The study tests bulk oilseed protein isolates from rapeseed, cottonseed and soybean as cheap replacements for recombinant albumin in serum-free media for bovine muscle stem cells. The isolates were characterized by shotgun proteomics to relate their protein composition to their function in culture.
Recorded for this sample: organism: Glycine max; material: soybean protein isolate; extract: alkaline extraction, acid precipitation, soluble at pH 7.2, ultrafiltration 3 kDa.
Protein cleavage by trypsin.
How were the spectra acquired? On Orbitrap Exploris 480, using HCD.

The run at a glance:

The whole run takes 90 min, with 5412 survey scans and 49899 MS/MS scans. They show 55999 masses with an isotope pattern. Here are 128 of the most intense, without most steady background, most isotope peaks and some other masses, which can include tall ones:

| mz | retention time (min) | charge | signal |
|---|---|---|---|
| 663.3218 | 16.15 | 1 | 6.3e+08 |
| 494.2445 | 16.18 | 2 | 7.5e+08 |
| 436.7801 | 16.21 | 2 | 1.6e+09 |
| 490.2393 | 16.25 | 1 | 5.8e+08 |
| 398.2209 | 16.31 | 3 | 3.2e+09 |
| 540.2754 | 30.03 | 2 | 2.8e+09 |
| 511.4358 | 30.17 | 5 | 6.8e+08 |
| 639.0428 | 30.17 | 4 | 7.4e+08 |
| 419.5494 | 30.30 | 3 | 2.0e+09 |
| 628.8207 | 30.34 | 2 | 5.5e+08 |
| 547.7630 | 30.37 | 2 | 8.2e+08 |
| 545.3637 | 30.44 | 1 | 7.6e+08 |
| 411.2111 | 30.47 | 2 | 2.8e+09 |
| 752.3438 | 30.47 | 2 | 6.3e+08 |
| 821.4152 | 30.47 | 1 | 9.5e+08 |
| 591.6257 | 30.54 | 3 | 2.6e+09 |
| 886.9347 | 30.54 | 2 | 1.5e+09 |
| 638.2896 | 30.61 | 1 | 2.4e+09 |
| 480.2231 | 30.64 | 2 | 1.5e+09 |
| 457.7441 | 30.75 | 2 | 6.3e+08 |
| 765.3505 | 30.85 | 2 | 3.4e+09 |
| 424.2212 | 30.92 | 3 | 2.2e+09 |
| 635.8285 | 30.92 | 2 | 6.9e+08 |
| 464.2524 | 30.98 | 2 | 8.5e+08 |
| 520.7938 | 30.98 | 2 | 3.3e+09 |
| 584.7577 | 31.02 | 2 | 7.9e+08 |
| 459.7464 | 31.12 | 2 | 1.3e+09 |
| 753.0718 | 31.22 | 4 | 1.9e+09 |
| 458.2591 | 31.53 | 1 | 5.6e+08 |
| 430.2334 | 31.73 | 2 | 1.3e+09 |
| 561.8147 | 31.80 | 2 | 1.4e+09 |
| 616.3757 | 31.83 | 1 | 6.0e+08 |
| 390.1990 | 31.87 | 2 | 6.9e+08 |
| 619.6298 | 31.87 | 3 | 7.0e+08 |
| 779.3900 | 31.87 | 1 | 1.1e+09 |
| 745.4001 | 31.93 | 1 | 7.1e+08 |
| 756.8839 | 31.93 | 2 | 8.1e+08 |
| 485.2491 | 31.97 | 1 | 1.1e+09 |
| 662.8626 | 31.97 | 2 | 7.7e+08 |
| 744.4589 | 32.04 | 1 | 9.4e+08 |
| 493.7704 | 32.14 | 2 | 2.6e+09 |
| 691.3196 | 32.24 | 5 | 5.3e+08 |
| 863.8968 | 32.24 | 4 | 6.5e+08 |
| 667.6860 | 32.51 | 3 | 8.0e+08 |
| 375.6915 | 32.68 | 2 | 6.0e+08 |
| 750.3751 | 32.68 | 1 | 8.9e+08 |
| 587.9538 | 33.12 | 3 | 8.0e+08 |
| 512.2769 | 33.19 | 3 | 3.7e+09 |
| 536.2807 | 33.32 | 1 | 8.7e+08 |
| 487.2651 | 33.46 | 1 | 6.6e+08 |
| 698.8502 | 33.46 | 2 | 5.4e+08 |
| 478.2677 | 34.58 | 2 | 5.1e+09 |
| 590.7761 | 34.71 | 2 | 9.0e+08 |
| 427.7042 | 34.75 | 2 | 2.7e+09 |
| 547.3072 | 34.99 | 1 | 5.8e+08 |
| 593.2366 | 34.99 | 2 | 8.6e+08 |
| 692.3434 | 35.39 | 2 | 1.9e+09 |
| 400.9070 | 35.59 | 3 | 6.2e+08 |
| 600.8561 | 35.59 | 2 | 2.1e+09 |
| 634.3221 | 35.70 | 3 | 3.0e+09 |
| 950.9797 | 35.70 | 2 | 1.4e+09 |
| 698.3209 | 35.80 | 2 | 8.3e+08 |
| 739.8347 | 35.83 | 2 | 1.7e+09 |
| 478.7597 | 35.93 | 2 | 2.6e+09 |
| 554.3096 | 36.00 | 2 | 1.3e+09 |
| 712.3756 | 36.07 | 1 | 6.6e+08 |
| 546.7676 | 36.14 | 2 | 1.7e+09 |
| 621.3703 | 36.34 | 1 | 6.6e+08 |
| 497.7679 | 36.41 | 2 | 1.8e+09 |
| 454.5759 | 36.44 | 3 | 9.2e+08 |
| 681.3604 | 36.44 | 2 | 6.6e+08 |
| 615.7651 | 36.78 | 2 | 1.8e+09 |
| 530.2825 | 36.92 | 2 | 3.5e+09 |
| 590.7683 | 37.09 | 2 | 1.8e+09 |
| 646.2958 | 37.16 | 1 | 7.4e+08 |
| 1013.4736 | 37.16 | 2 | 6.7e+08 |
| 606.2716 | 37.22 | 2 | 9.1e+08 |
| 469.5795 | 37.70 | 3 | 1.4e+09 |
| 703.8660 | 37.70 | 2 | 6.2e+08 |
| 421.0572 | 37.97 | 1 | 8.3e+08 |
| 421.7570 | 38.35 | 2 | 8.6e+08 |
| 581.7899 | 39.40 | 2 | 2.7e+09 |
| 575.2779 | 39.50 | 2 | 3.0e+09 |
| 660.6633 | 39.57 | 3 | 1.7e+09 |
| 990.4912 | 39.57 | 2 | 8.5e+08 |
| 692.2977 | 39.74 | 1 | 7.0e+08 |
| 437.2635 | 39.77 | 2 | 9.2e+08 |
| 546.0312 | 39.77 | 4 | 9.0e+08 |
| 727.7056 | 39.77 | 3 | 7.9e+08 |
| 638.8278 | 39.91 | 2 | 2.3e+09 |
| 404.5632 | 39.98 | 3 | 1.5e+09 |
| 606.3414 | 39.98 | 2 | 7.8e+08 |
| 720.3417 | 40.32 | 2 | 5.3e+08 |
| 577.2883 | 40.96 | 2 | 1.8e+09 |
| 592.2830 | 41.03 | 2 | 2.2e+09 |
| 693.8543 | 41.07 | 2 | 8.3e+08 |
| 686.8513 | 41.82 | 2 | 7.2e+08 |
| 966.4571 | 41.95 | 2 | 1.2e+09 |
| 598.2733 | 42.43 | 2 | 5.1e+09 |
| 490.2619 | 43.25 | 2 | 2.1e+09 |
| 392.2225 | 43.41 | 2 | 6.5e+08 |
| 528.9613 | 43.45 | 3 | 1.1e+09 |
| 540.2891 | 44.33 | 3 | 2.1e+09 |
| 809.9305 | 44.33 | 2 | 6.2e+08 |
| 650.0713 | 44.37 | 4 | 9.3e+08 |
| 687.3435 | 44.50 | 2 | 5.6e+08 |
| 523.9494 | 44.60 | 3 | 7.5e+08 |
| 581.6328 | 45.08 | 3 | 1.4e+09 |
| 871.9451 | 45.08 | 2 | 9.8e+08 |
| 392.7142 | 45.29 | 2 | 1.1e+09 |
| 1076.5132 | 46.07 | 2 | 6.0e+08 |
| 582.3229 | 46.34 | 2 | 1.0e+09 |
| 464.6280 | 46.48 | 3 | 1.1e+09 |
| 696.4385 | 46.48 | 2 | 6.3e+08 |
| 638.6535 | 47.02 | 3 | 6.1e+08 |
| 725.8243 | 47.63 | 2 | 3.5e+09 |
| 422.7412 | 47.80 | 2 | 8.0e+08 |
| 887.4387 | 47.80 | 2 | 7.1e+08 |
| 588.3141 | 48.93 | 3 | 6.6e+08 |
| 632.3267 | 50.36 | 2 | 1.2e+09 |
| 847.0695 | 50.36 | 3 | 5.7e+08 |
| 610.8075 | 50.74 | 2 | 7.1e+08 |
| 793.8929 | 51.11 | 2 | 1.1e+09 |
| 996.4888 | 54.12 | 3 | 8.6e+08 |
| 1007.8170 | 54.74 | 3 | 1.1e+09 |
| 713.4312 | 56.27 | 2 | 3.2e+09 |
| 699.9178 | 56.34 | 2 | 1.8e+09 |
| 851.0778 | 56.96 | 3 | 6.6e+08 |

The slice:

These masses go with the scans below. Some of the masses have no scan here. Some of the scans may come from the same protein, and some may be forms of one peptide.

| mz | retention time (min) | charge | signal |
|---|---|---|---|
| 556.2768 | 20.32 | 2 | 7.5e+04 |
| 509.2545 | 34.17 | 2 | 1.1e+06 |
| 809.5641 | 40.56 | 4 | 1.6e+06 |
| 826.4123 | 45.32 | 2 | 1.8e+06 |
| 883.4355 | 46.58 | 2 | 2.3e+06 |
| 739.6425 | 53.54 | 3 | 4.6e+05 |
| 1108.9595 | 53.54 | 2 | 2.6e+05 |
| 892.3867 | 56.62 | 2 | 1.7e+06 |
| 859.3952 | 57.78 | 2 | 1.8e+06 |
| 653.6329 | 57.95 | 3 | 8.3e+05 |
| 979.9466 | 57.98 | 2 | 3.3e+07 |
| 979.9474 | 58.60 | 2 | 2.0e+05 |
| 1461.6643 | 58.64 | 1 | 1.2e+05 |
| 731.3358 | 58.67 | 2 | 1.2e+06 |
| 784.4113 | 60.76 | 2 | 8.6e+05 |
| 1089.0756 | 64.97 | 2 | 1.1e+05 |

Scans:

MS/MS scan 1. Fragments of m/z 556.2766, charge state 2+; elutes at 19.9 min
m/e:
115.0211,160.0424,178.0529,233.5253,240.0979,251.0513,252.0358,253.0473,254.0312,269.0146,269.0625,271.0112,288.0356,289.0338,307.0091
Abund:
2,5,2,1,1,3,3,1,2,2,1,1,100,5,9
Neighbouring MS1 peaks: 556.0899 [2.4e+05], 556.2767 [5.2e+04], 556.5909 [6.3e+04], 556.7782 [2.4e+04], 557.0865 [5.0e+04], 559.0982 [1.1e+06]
Top candidate: no confident match

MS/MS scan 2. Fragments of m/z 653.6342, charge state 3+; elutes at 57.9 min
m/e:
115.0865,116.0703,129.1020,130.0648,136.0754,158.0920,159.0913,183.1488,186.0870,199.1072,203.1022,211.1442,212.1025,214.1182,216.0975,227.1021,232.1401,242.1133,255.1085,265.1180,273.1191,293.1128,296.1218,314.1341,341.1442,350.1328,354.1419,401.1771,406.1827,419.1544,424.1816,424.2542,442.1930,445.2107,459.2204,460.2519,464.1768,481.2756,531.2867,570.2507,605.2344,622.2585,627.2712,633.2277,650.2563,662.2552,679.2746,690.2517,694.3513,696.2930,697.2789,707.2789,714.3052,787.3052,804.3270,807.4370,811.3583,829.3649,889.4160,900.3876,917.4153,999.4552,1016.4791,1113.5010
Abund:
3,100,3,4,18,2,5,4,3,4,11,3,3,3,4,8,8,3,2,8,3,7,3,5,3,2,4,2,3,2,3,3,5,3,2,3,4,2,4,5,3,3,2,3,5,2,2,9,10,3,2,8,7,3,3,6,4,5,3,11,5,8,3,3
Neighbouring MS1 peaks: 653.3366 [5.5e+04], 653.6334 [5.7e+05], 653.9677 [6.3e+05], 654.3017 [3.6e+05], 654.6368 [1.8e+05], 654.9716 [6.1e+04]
Top candidate: YEGNWGPLVNPESQQGSP
Probability: 99%
Explained peaks: {"y1": 116.07, "imm. Y": 136.08, "int(QG-CO)": 158.09, "imm. W": 159.09, "int(PL-CO)": 183.15, "int(QG)": 186.09, "int(PE-CO)": 199.11, "y2": 203.10, "int(PL)": 211.14, "int(NP)": 212.10, "int(VN)": 214.12, "int(SQ)": 216.10, "int(PE)": 227.10, "y3-H2O": 242.11, "int(QGS-H2O)": 255.11, "a2": 265.12, "int(QGS)": 273.12, "b2": 293.11, "int(PES-H2O)": 296.12, "int(PES)": 314.13, "int(NPE)": 341.14, "b3": 350.13, "int(SQQG)": 401.18, "int(PLVN)": 424.25, "int(PESQ)": 442.19, "b4": 464.18, "int(PESQQ)": 570.25, "a5": 622.26, "int(PESQQG)": 627.27, "b5-NH3": 633.23, "b5": 650.26, "b6-NH3": 690.25, "b6": 707.28, "y7-H2O": 714.31, "b7-NH3": 787.31, "b7": 804.33, "y8-H2O": 811.36, "y8": 829.36, "a8": 889.42, "b8-NH3": 900.39, "b8": 917.42, "b9-NH3": 999.46, "b9": 1016.48, "b10-NH3": 1113.50}

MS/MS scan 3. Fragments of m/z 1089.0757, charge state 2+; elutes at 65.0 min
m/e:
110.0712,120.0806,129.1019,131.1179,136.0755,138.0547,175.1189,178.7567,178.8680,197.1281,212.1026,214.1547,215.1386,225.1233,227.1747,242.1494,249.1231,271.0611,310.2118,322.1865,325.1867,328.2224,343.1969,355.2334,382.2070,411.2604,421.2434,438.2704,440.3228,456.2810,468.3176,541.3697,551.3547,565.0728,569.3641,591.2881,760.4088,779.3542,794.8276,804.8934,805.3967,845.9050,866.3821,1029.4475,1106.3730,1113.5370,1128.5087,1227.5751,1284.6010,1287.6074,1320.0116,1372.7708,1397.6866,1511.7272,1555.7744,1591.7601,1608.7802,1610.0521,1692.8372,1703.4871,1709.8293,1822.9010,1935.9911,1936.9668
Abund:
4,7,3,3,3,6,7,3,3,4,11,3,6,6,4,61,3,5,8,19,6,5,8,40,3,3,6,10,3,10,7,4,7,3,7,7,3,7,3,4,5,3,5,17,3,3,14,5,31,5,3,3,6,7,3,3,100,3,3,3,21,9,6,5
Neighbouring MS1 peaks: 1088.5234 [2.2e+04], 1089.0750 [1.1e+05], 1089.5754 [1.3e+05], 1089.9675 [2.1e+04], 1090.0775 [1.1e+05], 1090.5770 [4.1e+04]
Top candidate: IQLLTPNIGVVYSGMGPDFR
Probability: 99%
Explained peaks: {"imm. F": 120.08, "imm. Y": 136.08, "y1": 175.12, "int(LT-H2O)": 197.13, "int(PN)": 212.10, "a2": 214.15, "int(LT)": 215.14, "b2-NH3": 225.12, "int(LL)": 227.17, "b2": 242.15, "int(LLT-H2O)": 310.21, "y2": 322.19, "int(PNI)": 325.19, "int(LLT)": 328.22, "b3": 355.23, "int(PNIG)": 382.21, "a4": 440.32, "int(QLLT)": 456.28, "b4": 468.32, "a5": 541.37, "b5-H2O": 551.35, "b5": 569.36, "y5": 591.29, "y7": 779.35, "y15^2": 804.89, "y15^2 M+1": 805.40, "y8": 866.38, "y9": 1029.45, "y10": 1128.51, "y11": 1227.58, "y12": 1284.60, "y13": 1397.69, "y14": 1511.73, "y15-NH3": 1591.76, "y15": 1608.78, "y16": 1709.83, "y17": 1822.90, "y18": 1935.99}

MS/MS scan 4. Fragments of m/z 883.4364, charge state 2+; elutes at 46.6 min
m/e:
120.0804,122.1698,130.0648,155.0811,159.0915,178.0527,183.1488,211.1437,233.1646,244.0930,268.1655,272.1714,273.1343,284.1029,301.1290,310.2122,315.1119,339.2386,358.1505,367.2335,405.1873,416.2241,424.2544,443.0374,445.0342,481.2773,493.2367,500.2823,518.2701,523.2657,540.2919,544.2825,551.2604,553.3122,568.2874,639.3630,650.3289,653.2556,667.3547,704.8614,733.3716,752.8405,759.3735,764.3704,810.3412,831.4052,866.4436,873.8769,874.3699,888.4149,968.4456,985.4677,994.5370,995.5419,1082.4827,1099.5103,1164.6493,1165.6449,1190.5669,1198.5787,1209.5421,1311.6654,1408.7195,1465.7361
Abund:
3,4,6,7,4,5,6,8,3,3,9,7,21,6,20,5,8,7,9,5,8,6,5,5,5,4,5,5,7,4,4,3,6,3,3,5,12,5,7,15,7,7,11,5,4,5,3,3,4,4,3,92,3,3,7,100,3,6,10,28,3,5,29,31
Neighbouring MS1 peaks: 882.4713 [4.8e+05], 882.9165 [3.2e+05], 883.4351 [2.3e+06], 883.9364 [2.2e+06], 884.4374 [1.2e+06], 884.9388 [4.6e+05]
Top candidate: NWGPLVNPESQQGSPR
Probability: 99%
Explained peaks: {"int(GP)": 155.08, "imm. W": 159.09, "int(PL-CO)": 183.15, "int(PL)": 211.14, "int(GPL)": 268.17, "y2": 272.17, "a2": 273.13, "b2-NH3": 284.10, "b2": 301.13, "int(PLV)": 310.21, "b3": 358.15, "int(GPLV)": 367.23, "y4": 416.22, "int(PLVN)": 424.25, "y9^2": 493.24, "a5": 540.29, "y5": 544.28, "b5-NH3": 551.26, "b5": 568.29, "a6": 639.36, "b6-NH3": 650.33, "b6": 667.35, "y13^2": 704.86, "y14^2": 733.37, "y7": 759.37, "b7-NH3": 764.37, "y8": 888.41, "y9-NH3": 968.45, "y9": 985.47, "y10-NH3": 1082.48, "y10": 1099.51, "y11": 1198.58, "y12": 1311.67, "y13": 1408.72, "y14": 1465.74}

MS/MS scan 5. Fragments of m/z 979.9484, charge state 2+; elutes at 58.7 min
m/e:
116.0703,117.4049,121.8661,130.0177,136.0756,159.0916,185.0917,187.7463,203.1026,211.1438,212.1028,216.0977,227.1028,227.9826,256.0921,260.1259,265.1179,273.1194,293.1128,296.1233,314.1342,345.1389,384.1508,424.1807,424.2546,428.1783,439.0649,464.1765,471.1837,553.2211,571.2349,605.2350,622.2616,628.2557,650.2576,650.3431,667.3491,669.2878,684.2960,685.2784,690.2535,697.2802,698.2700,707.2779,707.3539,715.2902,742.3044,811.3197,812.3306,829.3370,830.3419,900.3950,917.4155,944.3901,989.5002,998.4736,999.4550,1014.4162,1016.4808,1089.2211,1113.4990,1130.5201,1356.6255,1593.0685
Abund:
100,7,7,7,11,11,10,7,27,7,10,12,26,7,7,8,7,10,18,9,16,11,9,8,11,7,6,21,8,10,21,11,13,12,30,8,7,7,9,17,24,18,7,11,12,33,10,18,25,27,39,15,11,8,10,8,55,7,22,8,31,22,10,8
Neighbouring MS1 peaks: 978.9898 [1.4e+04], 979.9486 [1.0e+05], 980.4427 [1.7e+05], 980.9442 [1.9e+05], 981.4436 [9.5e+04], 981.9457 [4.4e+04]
Same neutral mass as scan 2, in a different charge state. The peaks in common include that scan's b2, b4, b5, b6, b8, b9, y1 and y2.
Top candidate: YEGNWGPLVNPESQQGSP
Probability: 99%
Explained peaks: {"y1": 116.07, "imm. Y": 136.08, "imm. W": 159.09, "y2-H2O": 185.09, "y2": 203.10, "int(PL)": 211.14, "int(NP)": 212.10, "int(SQ)": 216.10, "int(PE)": 227.10, "y3": 260.13, "a2": 265.12, "int(QGS)": 273.12, "b2": 293.11, "int(PES-H2O)": 296.12, "int(PES)": 314.13, "int(ESQ)": 345.14, "int(PLVN)": 424.25, "int(NPES)": 428.18, "b4": 464.18, "a5": 622.26, "b5": 650.26, "b6-NH3": 690.25, "b6": 707.28, "y7-NH3": 715.29, "b8-NH3": 900.40, "b8": 917.42, "b9-H2O": 998.47, "b9-NH3": 999.46, "b9": 1016.48, "b10-NH3": 1113.50, "b10": 1130.52, "b12": 1356.63}

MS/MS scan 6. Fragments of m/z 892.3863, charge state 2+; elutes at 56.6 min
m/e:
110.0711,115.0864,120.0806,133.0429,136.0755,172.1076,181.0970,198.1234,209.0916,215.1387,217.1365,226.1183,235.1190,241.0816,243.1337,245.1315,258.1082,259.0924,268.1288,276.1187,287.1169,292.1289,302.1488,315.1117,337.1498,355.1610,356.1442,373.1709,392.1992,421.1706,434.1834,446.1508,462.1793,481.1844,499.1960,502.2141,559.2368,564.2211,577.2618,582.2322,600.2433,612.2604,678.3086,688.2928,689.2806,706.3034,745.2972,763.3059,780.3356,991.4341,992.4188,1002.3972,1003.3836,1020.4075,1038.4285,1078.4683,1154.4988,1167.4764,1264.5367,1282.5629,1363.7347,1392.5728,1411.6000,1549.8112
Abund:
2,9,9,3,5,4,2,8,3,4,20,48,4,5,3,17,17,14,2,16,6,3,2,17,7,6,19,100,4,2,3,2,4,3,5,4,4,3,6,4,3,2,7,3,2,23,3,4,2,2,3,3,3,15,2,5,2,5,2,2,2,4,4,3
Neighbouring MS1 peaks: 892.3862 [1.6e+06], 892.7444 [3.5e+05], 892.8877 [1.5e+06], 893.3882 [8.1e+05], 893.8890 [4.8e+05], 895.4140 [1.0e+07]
Top candidate: no reliable match

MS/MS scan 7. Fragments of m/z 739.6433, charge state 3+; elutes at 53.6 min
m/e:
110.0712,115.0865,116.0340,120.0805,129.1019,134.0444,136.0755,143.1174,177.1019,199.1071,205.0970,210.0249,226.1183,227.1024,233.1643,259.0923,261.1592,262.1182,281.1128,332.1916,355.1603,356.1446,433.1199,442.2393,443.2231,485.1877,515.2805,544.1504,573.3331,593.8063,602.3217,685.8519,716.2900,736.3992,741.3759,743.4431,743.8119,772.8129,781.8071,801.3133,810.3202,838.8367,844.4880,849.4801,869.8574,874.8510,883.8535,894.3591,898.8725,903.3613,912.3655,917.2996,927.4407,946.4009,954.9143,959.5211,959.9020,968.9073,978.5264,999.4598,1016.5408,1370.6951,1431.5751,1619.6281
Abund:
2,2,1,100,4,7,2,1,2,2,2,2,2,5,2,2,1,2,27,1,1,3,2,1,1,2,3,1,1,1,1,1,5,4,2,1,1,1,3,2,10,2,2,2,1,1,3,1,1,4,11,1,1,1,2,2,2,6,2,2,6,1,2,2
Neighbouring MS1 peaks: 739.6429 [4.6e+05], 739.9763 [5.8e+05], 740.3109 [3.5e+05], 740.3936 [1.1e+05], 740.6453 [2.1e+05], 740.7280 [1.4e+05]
Top candidate: KKEEPEEESDDDMGFGLFD
Probability: 99%
Explained peaks: {"y1-H2O": 116.03, "imm. F": 120.08, "b2^2": 129.10, "y1": 134.04, "int(GF-CO)": 177.10, "int(EP-CO)": 199.11, "int(GF)": 205.10, "int(EP)": 227.10, "int(LF-CO)": 233.16, "int(EE)": 259.09, "int(LF)": 261.16, "int(GFG)": 262.12, "y2": 281.11, "int(EEP)": 356.14, "int(SDDD)": 433.12, "int(EEPE)": 485.19, "b4": 515.28, "b12^2": 716.29, "b6": 741.38, "b13^2": 781.81, "b14-H2O^2": 801.31, "b14^2": 810.32, "b15-H2O^2": 874.85, "b15^2": 883.85, "b16-H2O^2": 903.36, "b16^2": 912.37, "b17-H2O^2": 959.90, "b17^2": 968.91, "b8": 999.46, "b12": 1431.58, "b14": 1619.63}

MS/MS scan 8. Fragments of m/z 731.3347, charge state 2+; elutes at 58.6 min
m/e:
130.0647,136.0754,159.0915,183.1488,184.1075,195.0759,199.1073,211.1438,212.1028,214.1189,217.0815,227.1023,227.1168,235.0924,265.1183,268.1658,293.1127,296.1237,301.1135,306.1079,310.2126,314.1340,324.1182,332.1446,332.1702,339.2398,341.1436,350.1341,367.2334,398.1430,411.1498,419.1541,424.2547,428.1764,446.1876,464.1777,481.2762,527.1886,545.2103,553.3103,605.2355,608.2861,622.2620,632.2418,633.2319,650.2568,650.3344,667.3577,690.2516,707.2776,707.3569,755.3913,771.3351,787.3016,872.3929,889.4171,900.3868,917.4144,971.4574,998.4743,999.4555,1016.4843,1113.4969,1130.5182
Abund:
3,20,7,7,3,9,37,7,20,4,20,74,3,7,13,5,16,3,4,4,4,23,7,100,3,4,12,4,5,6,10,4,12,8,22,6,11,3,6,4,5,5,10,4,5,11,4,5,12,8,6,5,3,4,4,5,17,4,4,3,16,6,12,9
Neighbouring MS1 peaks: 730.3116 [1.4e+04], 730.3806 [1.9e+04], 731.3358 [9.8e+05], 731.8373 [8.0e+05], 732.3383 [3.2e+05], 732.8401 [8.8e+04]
Compared with scan 2, the neutral mass is about 497.23 Da lighter. Shared peaks include scan 2's b2, b3, b4, b5, b6, b8 and b9. Moved by the same mass: that scan's y8 to 332.14 (y3 here).
Top candidate: YEGNWGPLVNPES
Probability: 99%
Explained peaks: {"imm. Y": 136.08, "imm. W": 159.09, "int(PL-CO)": 183.15, "int(NP-CO)": 184.11, "int(PE-CO)": 199.11, "int(PL)": 211.14, "int(NP)": 212.10, "int(VN)": 214.12, "y2-H2O": 217.08, "int(PE)": 227.10, "y2": 235.09, "a2": 265.12, "int(GPL)": 268.17, "b2": 293.11, "int(EGN)": 301.11, "int(PLV)": 310.21, "y3-H2O": 314.13, "y3": 332.14, "int(NPE)": 341.14, "b3": 350.13, "int(GPLV)": 367.23, "int(PLVN)": 424.25, "y4-H2O": 428.18, "y4": 446.19, "b4": 464.18, "a5": 622.26, "b5-H2O": 632.24, "b5-NH3": 633.23, "b5": 650.26, "b6-NH3": 690.25, "b6": 707.28, "y7": 755.39, "b7-NH3": 787.30, "a8": 889.42, "b8-NH3": 900.39, "b8": 917.41, "b9-NH3": 999.46, "b9": 1016.48, "b10-NH3": 1113.50, "b10": 1130.52}

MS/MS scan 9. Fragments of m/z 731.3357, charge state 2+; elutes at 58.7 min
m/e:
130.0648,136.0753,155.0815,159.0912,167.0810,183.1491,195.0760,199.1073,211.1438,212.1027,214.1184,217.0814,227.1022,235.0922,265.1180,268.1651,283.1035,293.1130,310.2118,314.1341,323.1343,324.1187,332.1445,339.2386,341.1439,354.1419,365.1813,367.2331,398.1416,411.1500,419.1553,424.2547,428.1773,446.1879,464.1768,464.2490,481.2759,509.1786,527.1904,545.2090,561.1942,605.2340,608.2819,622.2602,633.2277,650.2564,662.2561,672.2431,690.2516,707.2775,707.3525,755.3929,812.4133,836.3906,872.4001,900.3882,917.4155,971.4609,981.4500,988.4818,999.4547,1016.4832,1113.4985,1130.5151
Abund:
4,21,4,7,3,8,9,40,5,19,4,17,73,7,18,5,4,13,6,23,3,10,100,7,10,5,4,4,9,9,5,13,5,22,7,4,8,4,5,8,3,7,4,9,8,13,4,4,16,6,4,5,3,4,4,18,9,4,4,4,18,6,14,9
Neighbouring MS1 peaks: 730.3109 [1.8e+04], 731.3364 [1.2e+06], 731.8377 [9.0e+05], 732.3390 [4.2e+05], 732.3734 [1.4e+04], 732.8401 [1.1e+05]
The same precursor as scan 8 and at about the same time. The peaks in common include scan 8's b6, b8, b9, b10, y2, y3, y4 and y7.
Top candidate: YEGNWGPLVNPES
Probability: 99%
Explained peaks: {"imm. Y": 136.08, "int(GP)": 155.08, "imm. W": 159.09, "int(PL-CO)": 183.15, "int(PE-CO)": 199.11, "int(PL)": 211.14, "int(NP)": 212.10, "int(VN)": 214.12, "y2-H2O": 217.08, "int(PE)": 227.10, "y2": 235.09, "a2": 265.12, "int(GPL)": 268.17, "b2": 293.11, "int(PLV)": 310.21, "y3-H2O": 314.13, "int(NPE-H2O)": 323.13, "y3": 332.14, "int(NPE)": 341.14, "int(GPLV)": 367.23, "int(PLVN)": 424.25, "y4-H2O": 428.18, "y4": 446.19, "b4": 464.18, "a5": 622.26, "b5-NH3": 633.23, "b5": 650.26, "b6-NH3": 690.25, "b6": 707.28, "y7": 755.39, "y8": 812.41, "b8-NH3": 900.39, "b8": 917.42, "a9": 988.48, "b9-NH3": 999.45, "b9": 1016.48, "b10-NH3": 1113.50, "b10": 1130.52}

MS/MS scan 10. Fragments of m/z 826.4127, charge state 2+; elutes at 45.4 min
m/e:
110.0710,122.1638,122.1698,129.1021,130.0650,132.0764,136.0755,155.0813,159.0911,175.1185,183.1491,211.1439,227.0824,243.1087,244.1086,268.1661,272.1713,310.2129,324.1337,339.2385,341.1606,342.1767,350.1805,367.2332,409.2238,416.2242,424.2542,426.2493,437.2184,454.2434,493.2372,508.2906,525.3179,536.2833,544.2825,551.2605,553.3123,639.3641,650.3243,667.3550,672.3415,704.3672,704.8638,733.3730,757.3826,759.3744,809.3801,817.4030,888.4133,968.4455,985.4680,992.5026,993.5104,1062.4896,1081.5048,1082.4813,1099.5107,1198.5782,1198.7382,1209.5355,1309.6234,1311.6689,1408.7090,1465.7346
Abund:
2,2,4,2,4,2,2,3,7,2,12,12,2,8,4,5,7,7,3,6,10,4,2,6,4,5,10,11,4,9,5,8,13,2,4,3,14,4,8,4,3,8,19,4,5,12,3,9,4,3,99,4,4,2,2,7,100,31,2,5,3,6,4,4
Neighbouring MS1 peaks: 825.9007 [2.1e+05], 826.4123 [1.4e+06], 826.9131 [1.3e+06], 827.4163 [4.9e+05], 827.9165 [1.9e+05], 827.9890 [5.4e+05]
Relative to scan 4, this peptide measures about 114.05 Da lighter. Shared peaks include scan 4's y9^2, y10, y11, y12, y13, y13^2, y14 and y14^2. Moved by the same mass: that scan's b3 to 244.11 (b2 here), b5 to 454.24 (b4 here), b6 to 553.31 (b5 here).
Top candidate: WGPLVNPESQQGSPR
Probability: 99%
Explained peaks: {"int(GP)": 155.08, "imm. W": 159.09, "y1": 175.12, "int(PL-CO)": 183.15, "int(PL)": 211.14, "b2": 244.11, "int(GPL)": 268.17, "y2": 272.17, "int(PLV)": 310.21, "b3": 341.16, "y3-NH3": 342.18, "int(GPLV)": 367.23, "y4": 416.22, "int(PLVN)": 424.25, "a4": 426.25, "b4": 454.24, "y9^2": 493.24, "a5": 525.32, "y5": 544.28, "b5": 553.31, "a6": 639.36, "b6-NH3": 650.32, "b6": 667.36, "y6": 672.34, "y13^2": 704.86, "y14^2": 733.37, "y7": 759.37, "precursor-H2O^2": 817.40, "y8": 888.41, "y9-NH3": 968.45, "y9": 985.47, "y10-H2O": 1081.50, "y10-NH3": 1082.48, "y10": 1099.51, "y11": 1198.58, "y12": 1311.67, "y13": 1408.71, "y14": 1465.73}

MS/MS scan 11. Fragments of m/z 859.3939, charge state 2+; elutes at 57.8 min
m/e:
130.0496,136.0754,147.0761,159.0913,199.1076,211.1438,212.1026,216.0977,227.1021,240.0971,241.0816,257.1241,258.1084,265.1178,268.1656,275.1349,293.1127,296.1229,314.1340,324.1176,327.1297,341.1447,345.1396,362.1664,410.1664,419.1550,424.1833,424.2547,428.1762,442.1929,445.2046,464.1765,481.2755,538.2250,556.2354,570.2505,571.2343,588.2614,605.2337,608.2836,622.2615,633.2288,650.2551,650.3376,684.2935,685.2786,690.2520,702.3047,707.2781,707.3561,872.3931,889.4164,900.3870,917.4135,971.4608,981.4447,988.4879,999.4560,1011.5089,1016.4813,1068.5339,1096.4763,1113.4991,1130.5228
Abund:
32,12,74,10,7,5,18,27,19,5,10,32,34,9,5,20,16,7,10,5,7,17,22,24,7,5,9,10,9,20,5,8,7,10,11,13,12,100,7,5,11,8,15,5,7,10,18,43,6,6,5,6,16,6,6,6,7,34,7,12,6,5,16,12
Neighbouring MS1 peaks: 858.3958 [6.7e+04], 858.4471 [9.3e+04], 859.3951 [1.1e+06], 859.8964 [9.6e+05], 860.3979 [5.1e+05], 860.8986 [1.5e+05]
Compared with scan 2, the neutral mass is about 241.11 Da lighter. Recurring here: scan 2's b2, b4, b5, b6, b8 and b9. Shifted by that mass: that scan's y8 to 588.26 (y5 here).
Top candidate: YEGNWGPLVNPESQQ
Probability: 99%
Explained peaks: {"y1-NH3": 130.05, "imm. Y": 136.08, "y1": 147.08, "imm. W": 159.09, "int(PE-CO)": 199.11, "int(PL)": 211.14, "int(NP)": 212.10, "int(SQ)": 216.10, "int(PE)": 227.10, "y2-H2O": 257.12, "y2-NH3": 258.11, "a2": 265.12, "int(GPL)": 268.17, "y2": 275.13, "b2": 293.11, "int(PES-H2O)": 296.12, "int(PES)": 314.13, "int(NPE)": 341.14, "y3-NH3": 345.14, "y3": 362.17, "int(PLVN)": 424.25, "int(NPES)": 428.18, "int(PESQ)": 442.19, "b4": 464.18, "y5-H2O": 570.25, "y5-NH3": 571.23, "y5": 588.26, "a5": 622.26, "b5-NH3": 633.23, "b5": 650.26, "y6-H2O": 684.29, "y6-NH3": 685.28, "b6-NH3": 690.25, "y6": 702.30, "b6": 707.28, "a8": 889.42, "b8-NH3": 900.39, "b8": 917.41, "a9": 988.49, "b9-NH3": 999.46, "y9": 1011.51, "b9": 1016.48, "y10": 1068.53, "b10-NH3": 1113.50, "b10": 1130.52}

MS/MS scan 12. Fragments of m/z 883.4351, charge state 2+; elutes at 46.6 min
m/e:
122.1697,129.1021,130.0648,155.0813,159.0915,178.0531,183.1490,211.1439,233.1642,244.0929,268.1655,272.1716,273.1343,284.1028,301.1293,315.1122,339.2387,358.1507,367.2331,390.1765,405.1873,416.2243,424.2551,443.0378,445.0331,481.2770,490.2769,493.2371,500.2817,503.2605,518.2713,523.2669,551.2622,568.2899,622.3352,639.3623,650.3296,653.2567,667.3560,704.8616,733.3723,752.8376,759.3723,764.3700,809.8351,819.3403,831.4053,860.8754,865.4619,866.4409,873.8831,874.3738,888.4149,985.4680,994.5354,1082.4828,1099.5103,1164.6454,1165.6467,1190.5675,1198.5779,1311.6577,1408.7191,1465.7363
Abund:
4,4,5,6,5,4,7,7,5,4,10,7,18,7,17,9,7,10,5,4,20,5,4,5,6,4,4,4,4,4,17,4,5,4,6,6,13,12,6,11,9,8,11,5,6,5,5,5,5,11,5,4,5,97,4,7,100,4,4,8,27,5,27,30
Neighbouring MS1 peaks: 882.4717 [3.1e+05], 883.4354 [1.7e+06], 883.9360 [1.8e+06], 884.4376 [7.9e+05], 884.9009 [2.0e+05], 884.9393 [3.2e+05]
Same precursor as scan 4 and at about the same time. The peaks in common include that scan's y9^2, y10, y11, y12, y13, y13^2, y14 and y14^2.
Top candidate: NWGPLVNPESQQGSPR
Probability: 99%
Explained peaks: {"int(GP)": 155.08, "imm. W": 159.09, "int(PL-CO)": 183.15, "int(PL)": 211.14, "int(GPL)": 268.17, "y2": 272.17, "a2": 273.13, "b2-NH3": 284.10, "b2": 301.13, "b3": 358.15, "int(GPLV)": 367.23, "y4": 416.22, "int(PLVN)": 424.26, "y9^2": 493.24, "b5-NH3": 551.26, "b5": 568.29, "a6": 639.36, "b6-NH3": 650.33, "b6": 667.36, "y13^2": 704.86, "y14^2": 733.37, "y7": 759.37, "b7-NH3": 764.37, "y8": 888.41, "y9": 985.47, "y10-NH3": 1082.48, "y10": 1099.51, "y11": 1198.58, "y12": 1311.66, "y13": 1408.72, "y14": 1465.74}

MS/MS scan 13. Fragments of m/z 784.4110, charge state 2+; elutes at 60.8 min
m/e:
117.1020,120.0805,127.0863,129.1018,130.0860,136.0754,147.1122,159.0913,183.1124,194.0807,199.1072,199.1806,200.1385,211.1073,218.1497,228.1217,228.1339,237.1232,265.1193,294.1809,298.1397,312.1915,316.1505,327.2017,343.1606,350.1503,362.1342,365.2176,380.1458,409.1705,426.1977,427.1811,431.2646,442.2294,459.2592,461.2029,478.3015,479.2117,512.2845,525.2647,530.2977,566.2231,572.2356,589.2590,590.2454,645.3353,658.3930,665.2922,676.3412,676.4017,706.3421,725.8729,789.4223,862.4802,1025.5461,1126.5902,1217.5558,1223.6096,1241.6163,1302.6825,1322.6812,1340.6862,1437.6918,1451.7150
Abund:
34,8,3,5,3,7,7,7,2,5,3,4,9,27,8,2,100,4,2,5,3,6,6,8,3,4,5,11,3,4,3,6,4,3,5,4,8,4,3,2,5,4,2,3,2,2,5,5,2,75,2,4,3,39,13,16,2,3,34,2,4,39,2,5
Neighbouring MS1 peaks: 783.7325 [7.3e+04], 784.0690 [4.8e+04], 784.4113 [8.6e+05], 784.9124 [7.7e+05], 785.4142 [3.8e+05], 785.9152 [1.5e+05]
Top candidate: VQVDTYWPTLFAK
Probability: 99%
Explained peaks: {"imm. F": 120.08, "y1-H2O": 129.10, "y1-NH3": 130.09, "imm. Y": 136.08, "y1": 147.11, "imm. W": 159.09, "int(PT)": 199.11, "a2": 200.14, "b2-NH3": 211.11, "y2": 218.15, "b2": 228.13, "int(TY-CO)": 237.12, "int(TY)": 265.12, "int(PTL-H2O)": 294.18, "int(VDT-H2O)": 298.14, "int(PTL)": 312.19, "int(VDT)": 316.15, "b3": 327.20, "int(QVD)": 343.16, "int(YW)": 350.15, "int(DTY-H2O)": 362.13, "y3": 365.22, "int(DTY)": 380.15, "b4": 442.23, "int(PTLF)": 459.26, "y4": 478.30, "int(VDTY)": 479.21, "b5-H2O": 525.26, "int(PTLFA)": 530.30, "int(DTYW)": 566.22, "y6-H2O": 658.39, "y6": 676.40, "b6": 706.34, "y12-H2O^2": 725.87, "y7": 862.48, "y8": 1025.55, "y9": 1126.59, "y10-H2O": 1223.61, "y10": 1241.62, "y11-H2O": 1322.68, "y11": 1340.69, "y12-NH3": 1451.72}

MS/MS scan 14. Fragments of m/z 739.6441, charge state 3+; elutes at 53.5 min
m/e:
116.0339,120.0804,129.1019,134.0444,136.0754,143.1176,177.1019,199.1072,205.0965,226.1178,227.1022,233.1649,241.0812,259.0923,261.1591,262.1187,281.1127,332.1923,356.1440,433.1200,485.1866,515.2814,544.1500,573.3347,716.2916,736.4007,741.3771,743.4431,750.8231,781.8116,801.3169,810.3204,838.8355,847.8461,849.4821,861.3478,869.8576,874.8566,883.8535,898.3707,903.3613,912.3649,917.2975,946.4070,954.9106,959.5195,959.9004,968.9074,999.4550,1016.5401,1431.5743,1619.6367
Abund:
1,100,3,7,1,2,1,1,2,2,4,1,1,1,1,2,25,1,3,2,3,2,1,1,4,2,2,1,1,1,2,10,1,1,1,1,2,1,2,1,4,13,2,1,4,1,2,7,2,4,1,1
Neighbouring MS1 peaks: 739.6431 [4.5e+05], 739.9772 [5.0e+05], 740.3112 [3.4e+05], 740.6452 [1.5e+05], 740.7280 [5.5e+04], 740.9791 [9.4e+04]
Same precursor as scan 7 and at about the same time. The peaks in common include scan 7's b13^2, b14, b14^2, b15^2, b16^2, b17^2, y1 and y2.
Top candidate: KKEEPEEESDDDMGFGLFD
Probability: 99%
Explained peaks: {"y1-H2O": 116.03, "imm. F": 120.08, "b2^2": 129.10, "y1": 134.04, "int(GF-CO)": 177.10, "int(EP-CO)": 199.11, "int(GF)": 205.10, "int(EP)": 227.10, "int(LF-CO)": 233.16, "int(EE-H2O)": 241.08, "int(EE)": 259.09, "int(LF)": 261.16, "int(GFG)": 262.12, "y2": 281.11, "int(EEP)": 356.14, "int(SDDD)": 433.12, "int(EEPE)": 485.19, "b4": 515.28, "b12^2": 716.29, "b6": 741.38, "b13^2": 781.81, "b14-H2O^2": 801.32, "b14^2": 810.32, "b15-H2O^2": 874.86, "b15^2": 883.85, "b16-H2O^2": 903.36, "b16^2": 912.36, "b17-H2O^2": 959.90, "b17^2": 968.91, "b8": 999.46, "b12": 1431.57, "b14": 1619.64}

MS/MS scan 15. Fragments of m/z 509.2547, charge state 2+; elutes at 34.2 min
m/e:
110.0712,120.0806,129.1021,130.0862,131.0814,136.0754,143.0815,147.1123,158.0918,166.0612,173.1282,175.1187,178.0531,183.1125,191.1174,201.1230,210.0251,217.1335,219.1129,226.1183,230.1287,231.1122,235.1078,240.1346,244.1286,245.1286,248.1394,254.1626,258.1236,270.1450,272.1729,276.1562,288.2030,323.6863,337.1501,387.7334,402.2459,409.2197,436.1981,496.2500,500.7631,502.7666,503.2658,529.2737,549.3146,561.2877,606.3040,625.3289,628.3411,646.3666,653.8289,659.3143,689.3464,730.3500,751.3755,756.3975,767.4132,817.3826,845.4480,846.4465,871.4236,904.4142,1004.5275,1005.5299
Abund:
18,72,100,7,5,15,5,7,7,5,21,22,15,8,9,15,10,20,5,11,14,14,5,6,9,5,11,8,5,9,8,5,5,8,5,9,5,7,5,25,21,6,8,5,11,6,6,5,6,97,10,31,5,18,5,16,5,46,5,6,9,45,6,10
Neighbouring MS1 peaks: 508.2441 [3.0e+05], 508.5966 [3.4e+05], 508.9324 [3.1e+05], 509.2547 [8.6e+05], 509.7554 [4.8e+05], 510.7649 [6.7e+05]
Top candidate: LSSAYSAYR
Probability: 99%
Explained peaks: {"imm. Y": 136.08, "y1-NH3": 158.09, "a2": 173.13, "y1": 175.12, "b2-H2O": 183.11, "b2": 201.12, "b3-H2O": 270.15, "y3": 409.22, "y4": 496.25, "y5": 659.31, "y6": 730.35, "y7": 817.38, "y8": 904.41}

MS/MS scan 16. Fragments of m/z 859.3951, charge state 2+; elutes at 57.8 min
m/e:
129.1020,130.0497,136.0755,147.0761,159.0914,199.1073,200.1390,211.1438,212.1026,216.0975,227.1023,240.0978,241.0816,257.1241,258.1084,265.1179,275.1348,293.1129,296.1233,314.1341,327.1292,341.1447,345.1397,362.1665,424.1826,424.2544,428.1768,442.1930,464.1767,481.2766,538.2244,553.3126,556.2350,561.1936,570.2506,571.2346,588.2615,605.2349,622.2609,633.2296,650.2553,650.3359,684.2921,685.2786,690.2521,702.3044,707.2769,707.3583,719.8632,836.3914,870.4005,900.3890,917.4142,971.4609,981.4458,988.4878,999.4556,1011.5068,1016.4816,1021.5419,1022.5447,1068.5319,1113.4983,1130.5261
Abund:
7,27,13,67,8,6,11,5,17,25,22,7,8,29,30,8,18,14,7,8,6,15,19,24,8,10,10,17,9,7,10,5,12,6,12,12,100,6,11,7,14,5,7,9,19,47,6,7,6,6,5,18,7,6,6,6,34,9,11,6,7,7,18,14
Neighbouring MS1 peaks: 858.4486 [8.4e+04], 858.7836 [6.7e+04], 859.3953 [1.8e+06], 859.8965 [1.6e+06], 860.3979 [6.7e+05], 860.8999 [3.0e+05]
Same precursor as scan 11 and at about the same time. The peaks in common include that scan's b10, y1, y2, y3, y5, y6, y9 and y10.
Top candidate: YEGNWGPLVNPESQQ
Probability: 99%
Explained peaks: {"y1-NH3": 130.05, "imm. Y": 136.08, "y1": 147.08, "imm. W": 159.09, "int(PE-CO)": 199.11, "int(PL)": 211.14, "int(NP)": 212.10, "int(SQ)": 216.10, "int(PE)": 227.10, "y2-H2O": 257.12, "y2-NH3": 258.11, "a2": 265.12, "y2": 275.13, "b2": 293.11, "int(PES-H2O)": 296.12, "int(PES)": 314.13, "int(NPE)": 341.14, "y3-NH3": 345.14, "y3": 362.17, "int(PLVN)": 424.25, "int(NPES)": 428.18, "int(PESQ)": 442.19, "b4": 464.18, "y5-H2O": 570.25, "y5-NH3": 571.23, "y5": 588.26, "a5": 622.26, "b5-NH3": 633.23, "b5": 650.26, "y6-H2O": 684.29, "y6-NH3": 685.28, "b6-NH3": 690.25, "y6": 702.30, "b6": 707.28, "b8-NH3": 900.39, "b8": 917.41, "a9": 988.49, "b9-NH3": 999.46, "y9": 1011.51, "b9": 1016.48, "y10": 1068.53, "b10-NH3": 1113.50, "b10": 1130.53}

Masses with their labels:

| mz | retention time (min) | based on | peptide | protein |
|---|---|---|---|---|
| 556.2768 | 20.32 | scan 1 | unknown | - |
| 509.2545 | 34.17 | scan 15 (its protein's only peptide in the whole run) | LSSAYSAYR | Uncharacterized protein (I1KVT5) (rests on one peptide) |
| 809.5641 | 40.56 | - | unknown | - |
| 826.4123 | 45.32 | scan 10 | WGPLVNPESQQGSPR | GY4 |
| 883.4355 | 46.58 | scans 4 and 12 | NWGPLVNPESQQGSPR | GY4 |
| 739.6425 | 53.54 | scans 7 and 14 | KKEEPEEESDDDMGFGLFD | 60S acidic ribosomal protein P1 (C6SW63) |
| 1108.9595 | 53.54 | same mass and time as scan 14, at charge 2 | KKEEPEEESDDDMGFGLFD | 60S acidic ribosomal protein P1 (C6SW63) |
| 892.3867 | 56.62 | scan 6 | unknown | - |
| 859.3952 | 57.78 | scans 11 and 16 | YEGNWGPLVNPESQQ | GY4 |
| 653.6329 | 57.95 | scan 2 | YEGNWGPLVNPESQQGSP | GY4 |
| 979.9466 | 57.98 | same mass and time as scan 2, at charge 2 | YEGNWGPLVNPESQQGSP | GY4 |
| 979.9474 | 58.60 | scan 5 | YEGNWGPLVNPESQQGSP | GY4 |
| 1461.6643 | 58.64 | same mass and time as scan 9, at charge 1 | YEGNWGPLVNPES | GY4 |
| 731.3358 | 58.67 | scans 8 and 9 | YEGNWGPLVNPES | GY4 |
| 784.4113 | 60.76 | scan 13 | VQVDTYWPTLFAK | 60S acidic ribosomal protein P1 (C6SW63) |
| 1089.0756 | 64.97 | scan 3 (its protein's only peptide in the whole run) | IQLLTPNIGVVYSGMGPDFR | Proteasome subunit alpha type (C6TH59) (rests on one peptide) |

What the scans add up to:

- Scans 2, 4, 5, 8, 9, 10, 11, 12 and 16: 5 peptides of Glycinin G4 (GY4, P02858). These scans cover residues 541-559 of its 563 residues.
- Scans 7, 13 and 14: 2 peptides of 60S acidic ribosomal protein P1 (C6SW63). These scans cover residues 36-48 and 95-113 of its 113 residues.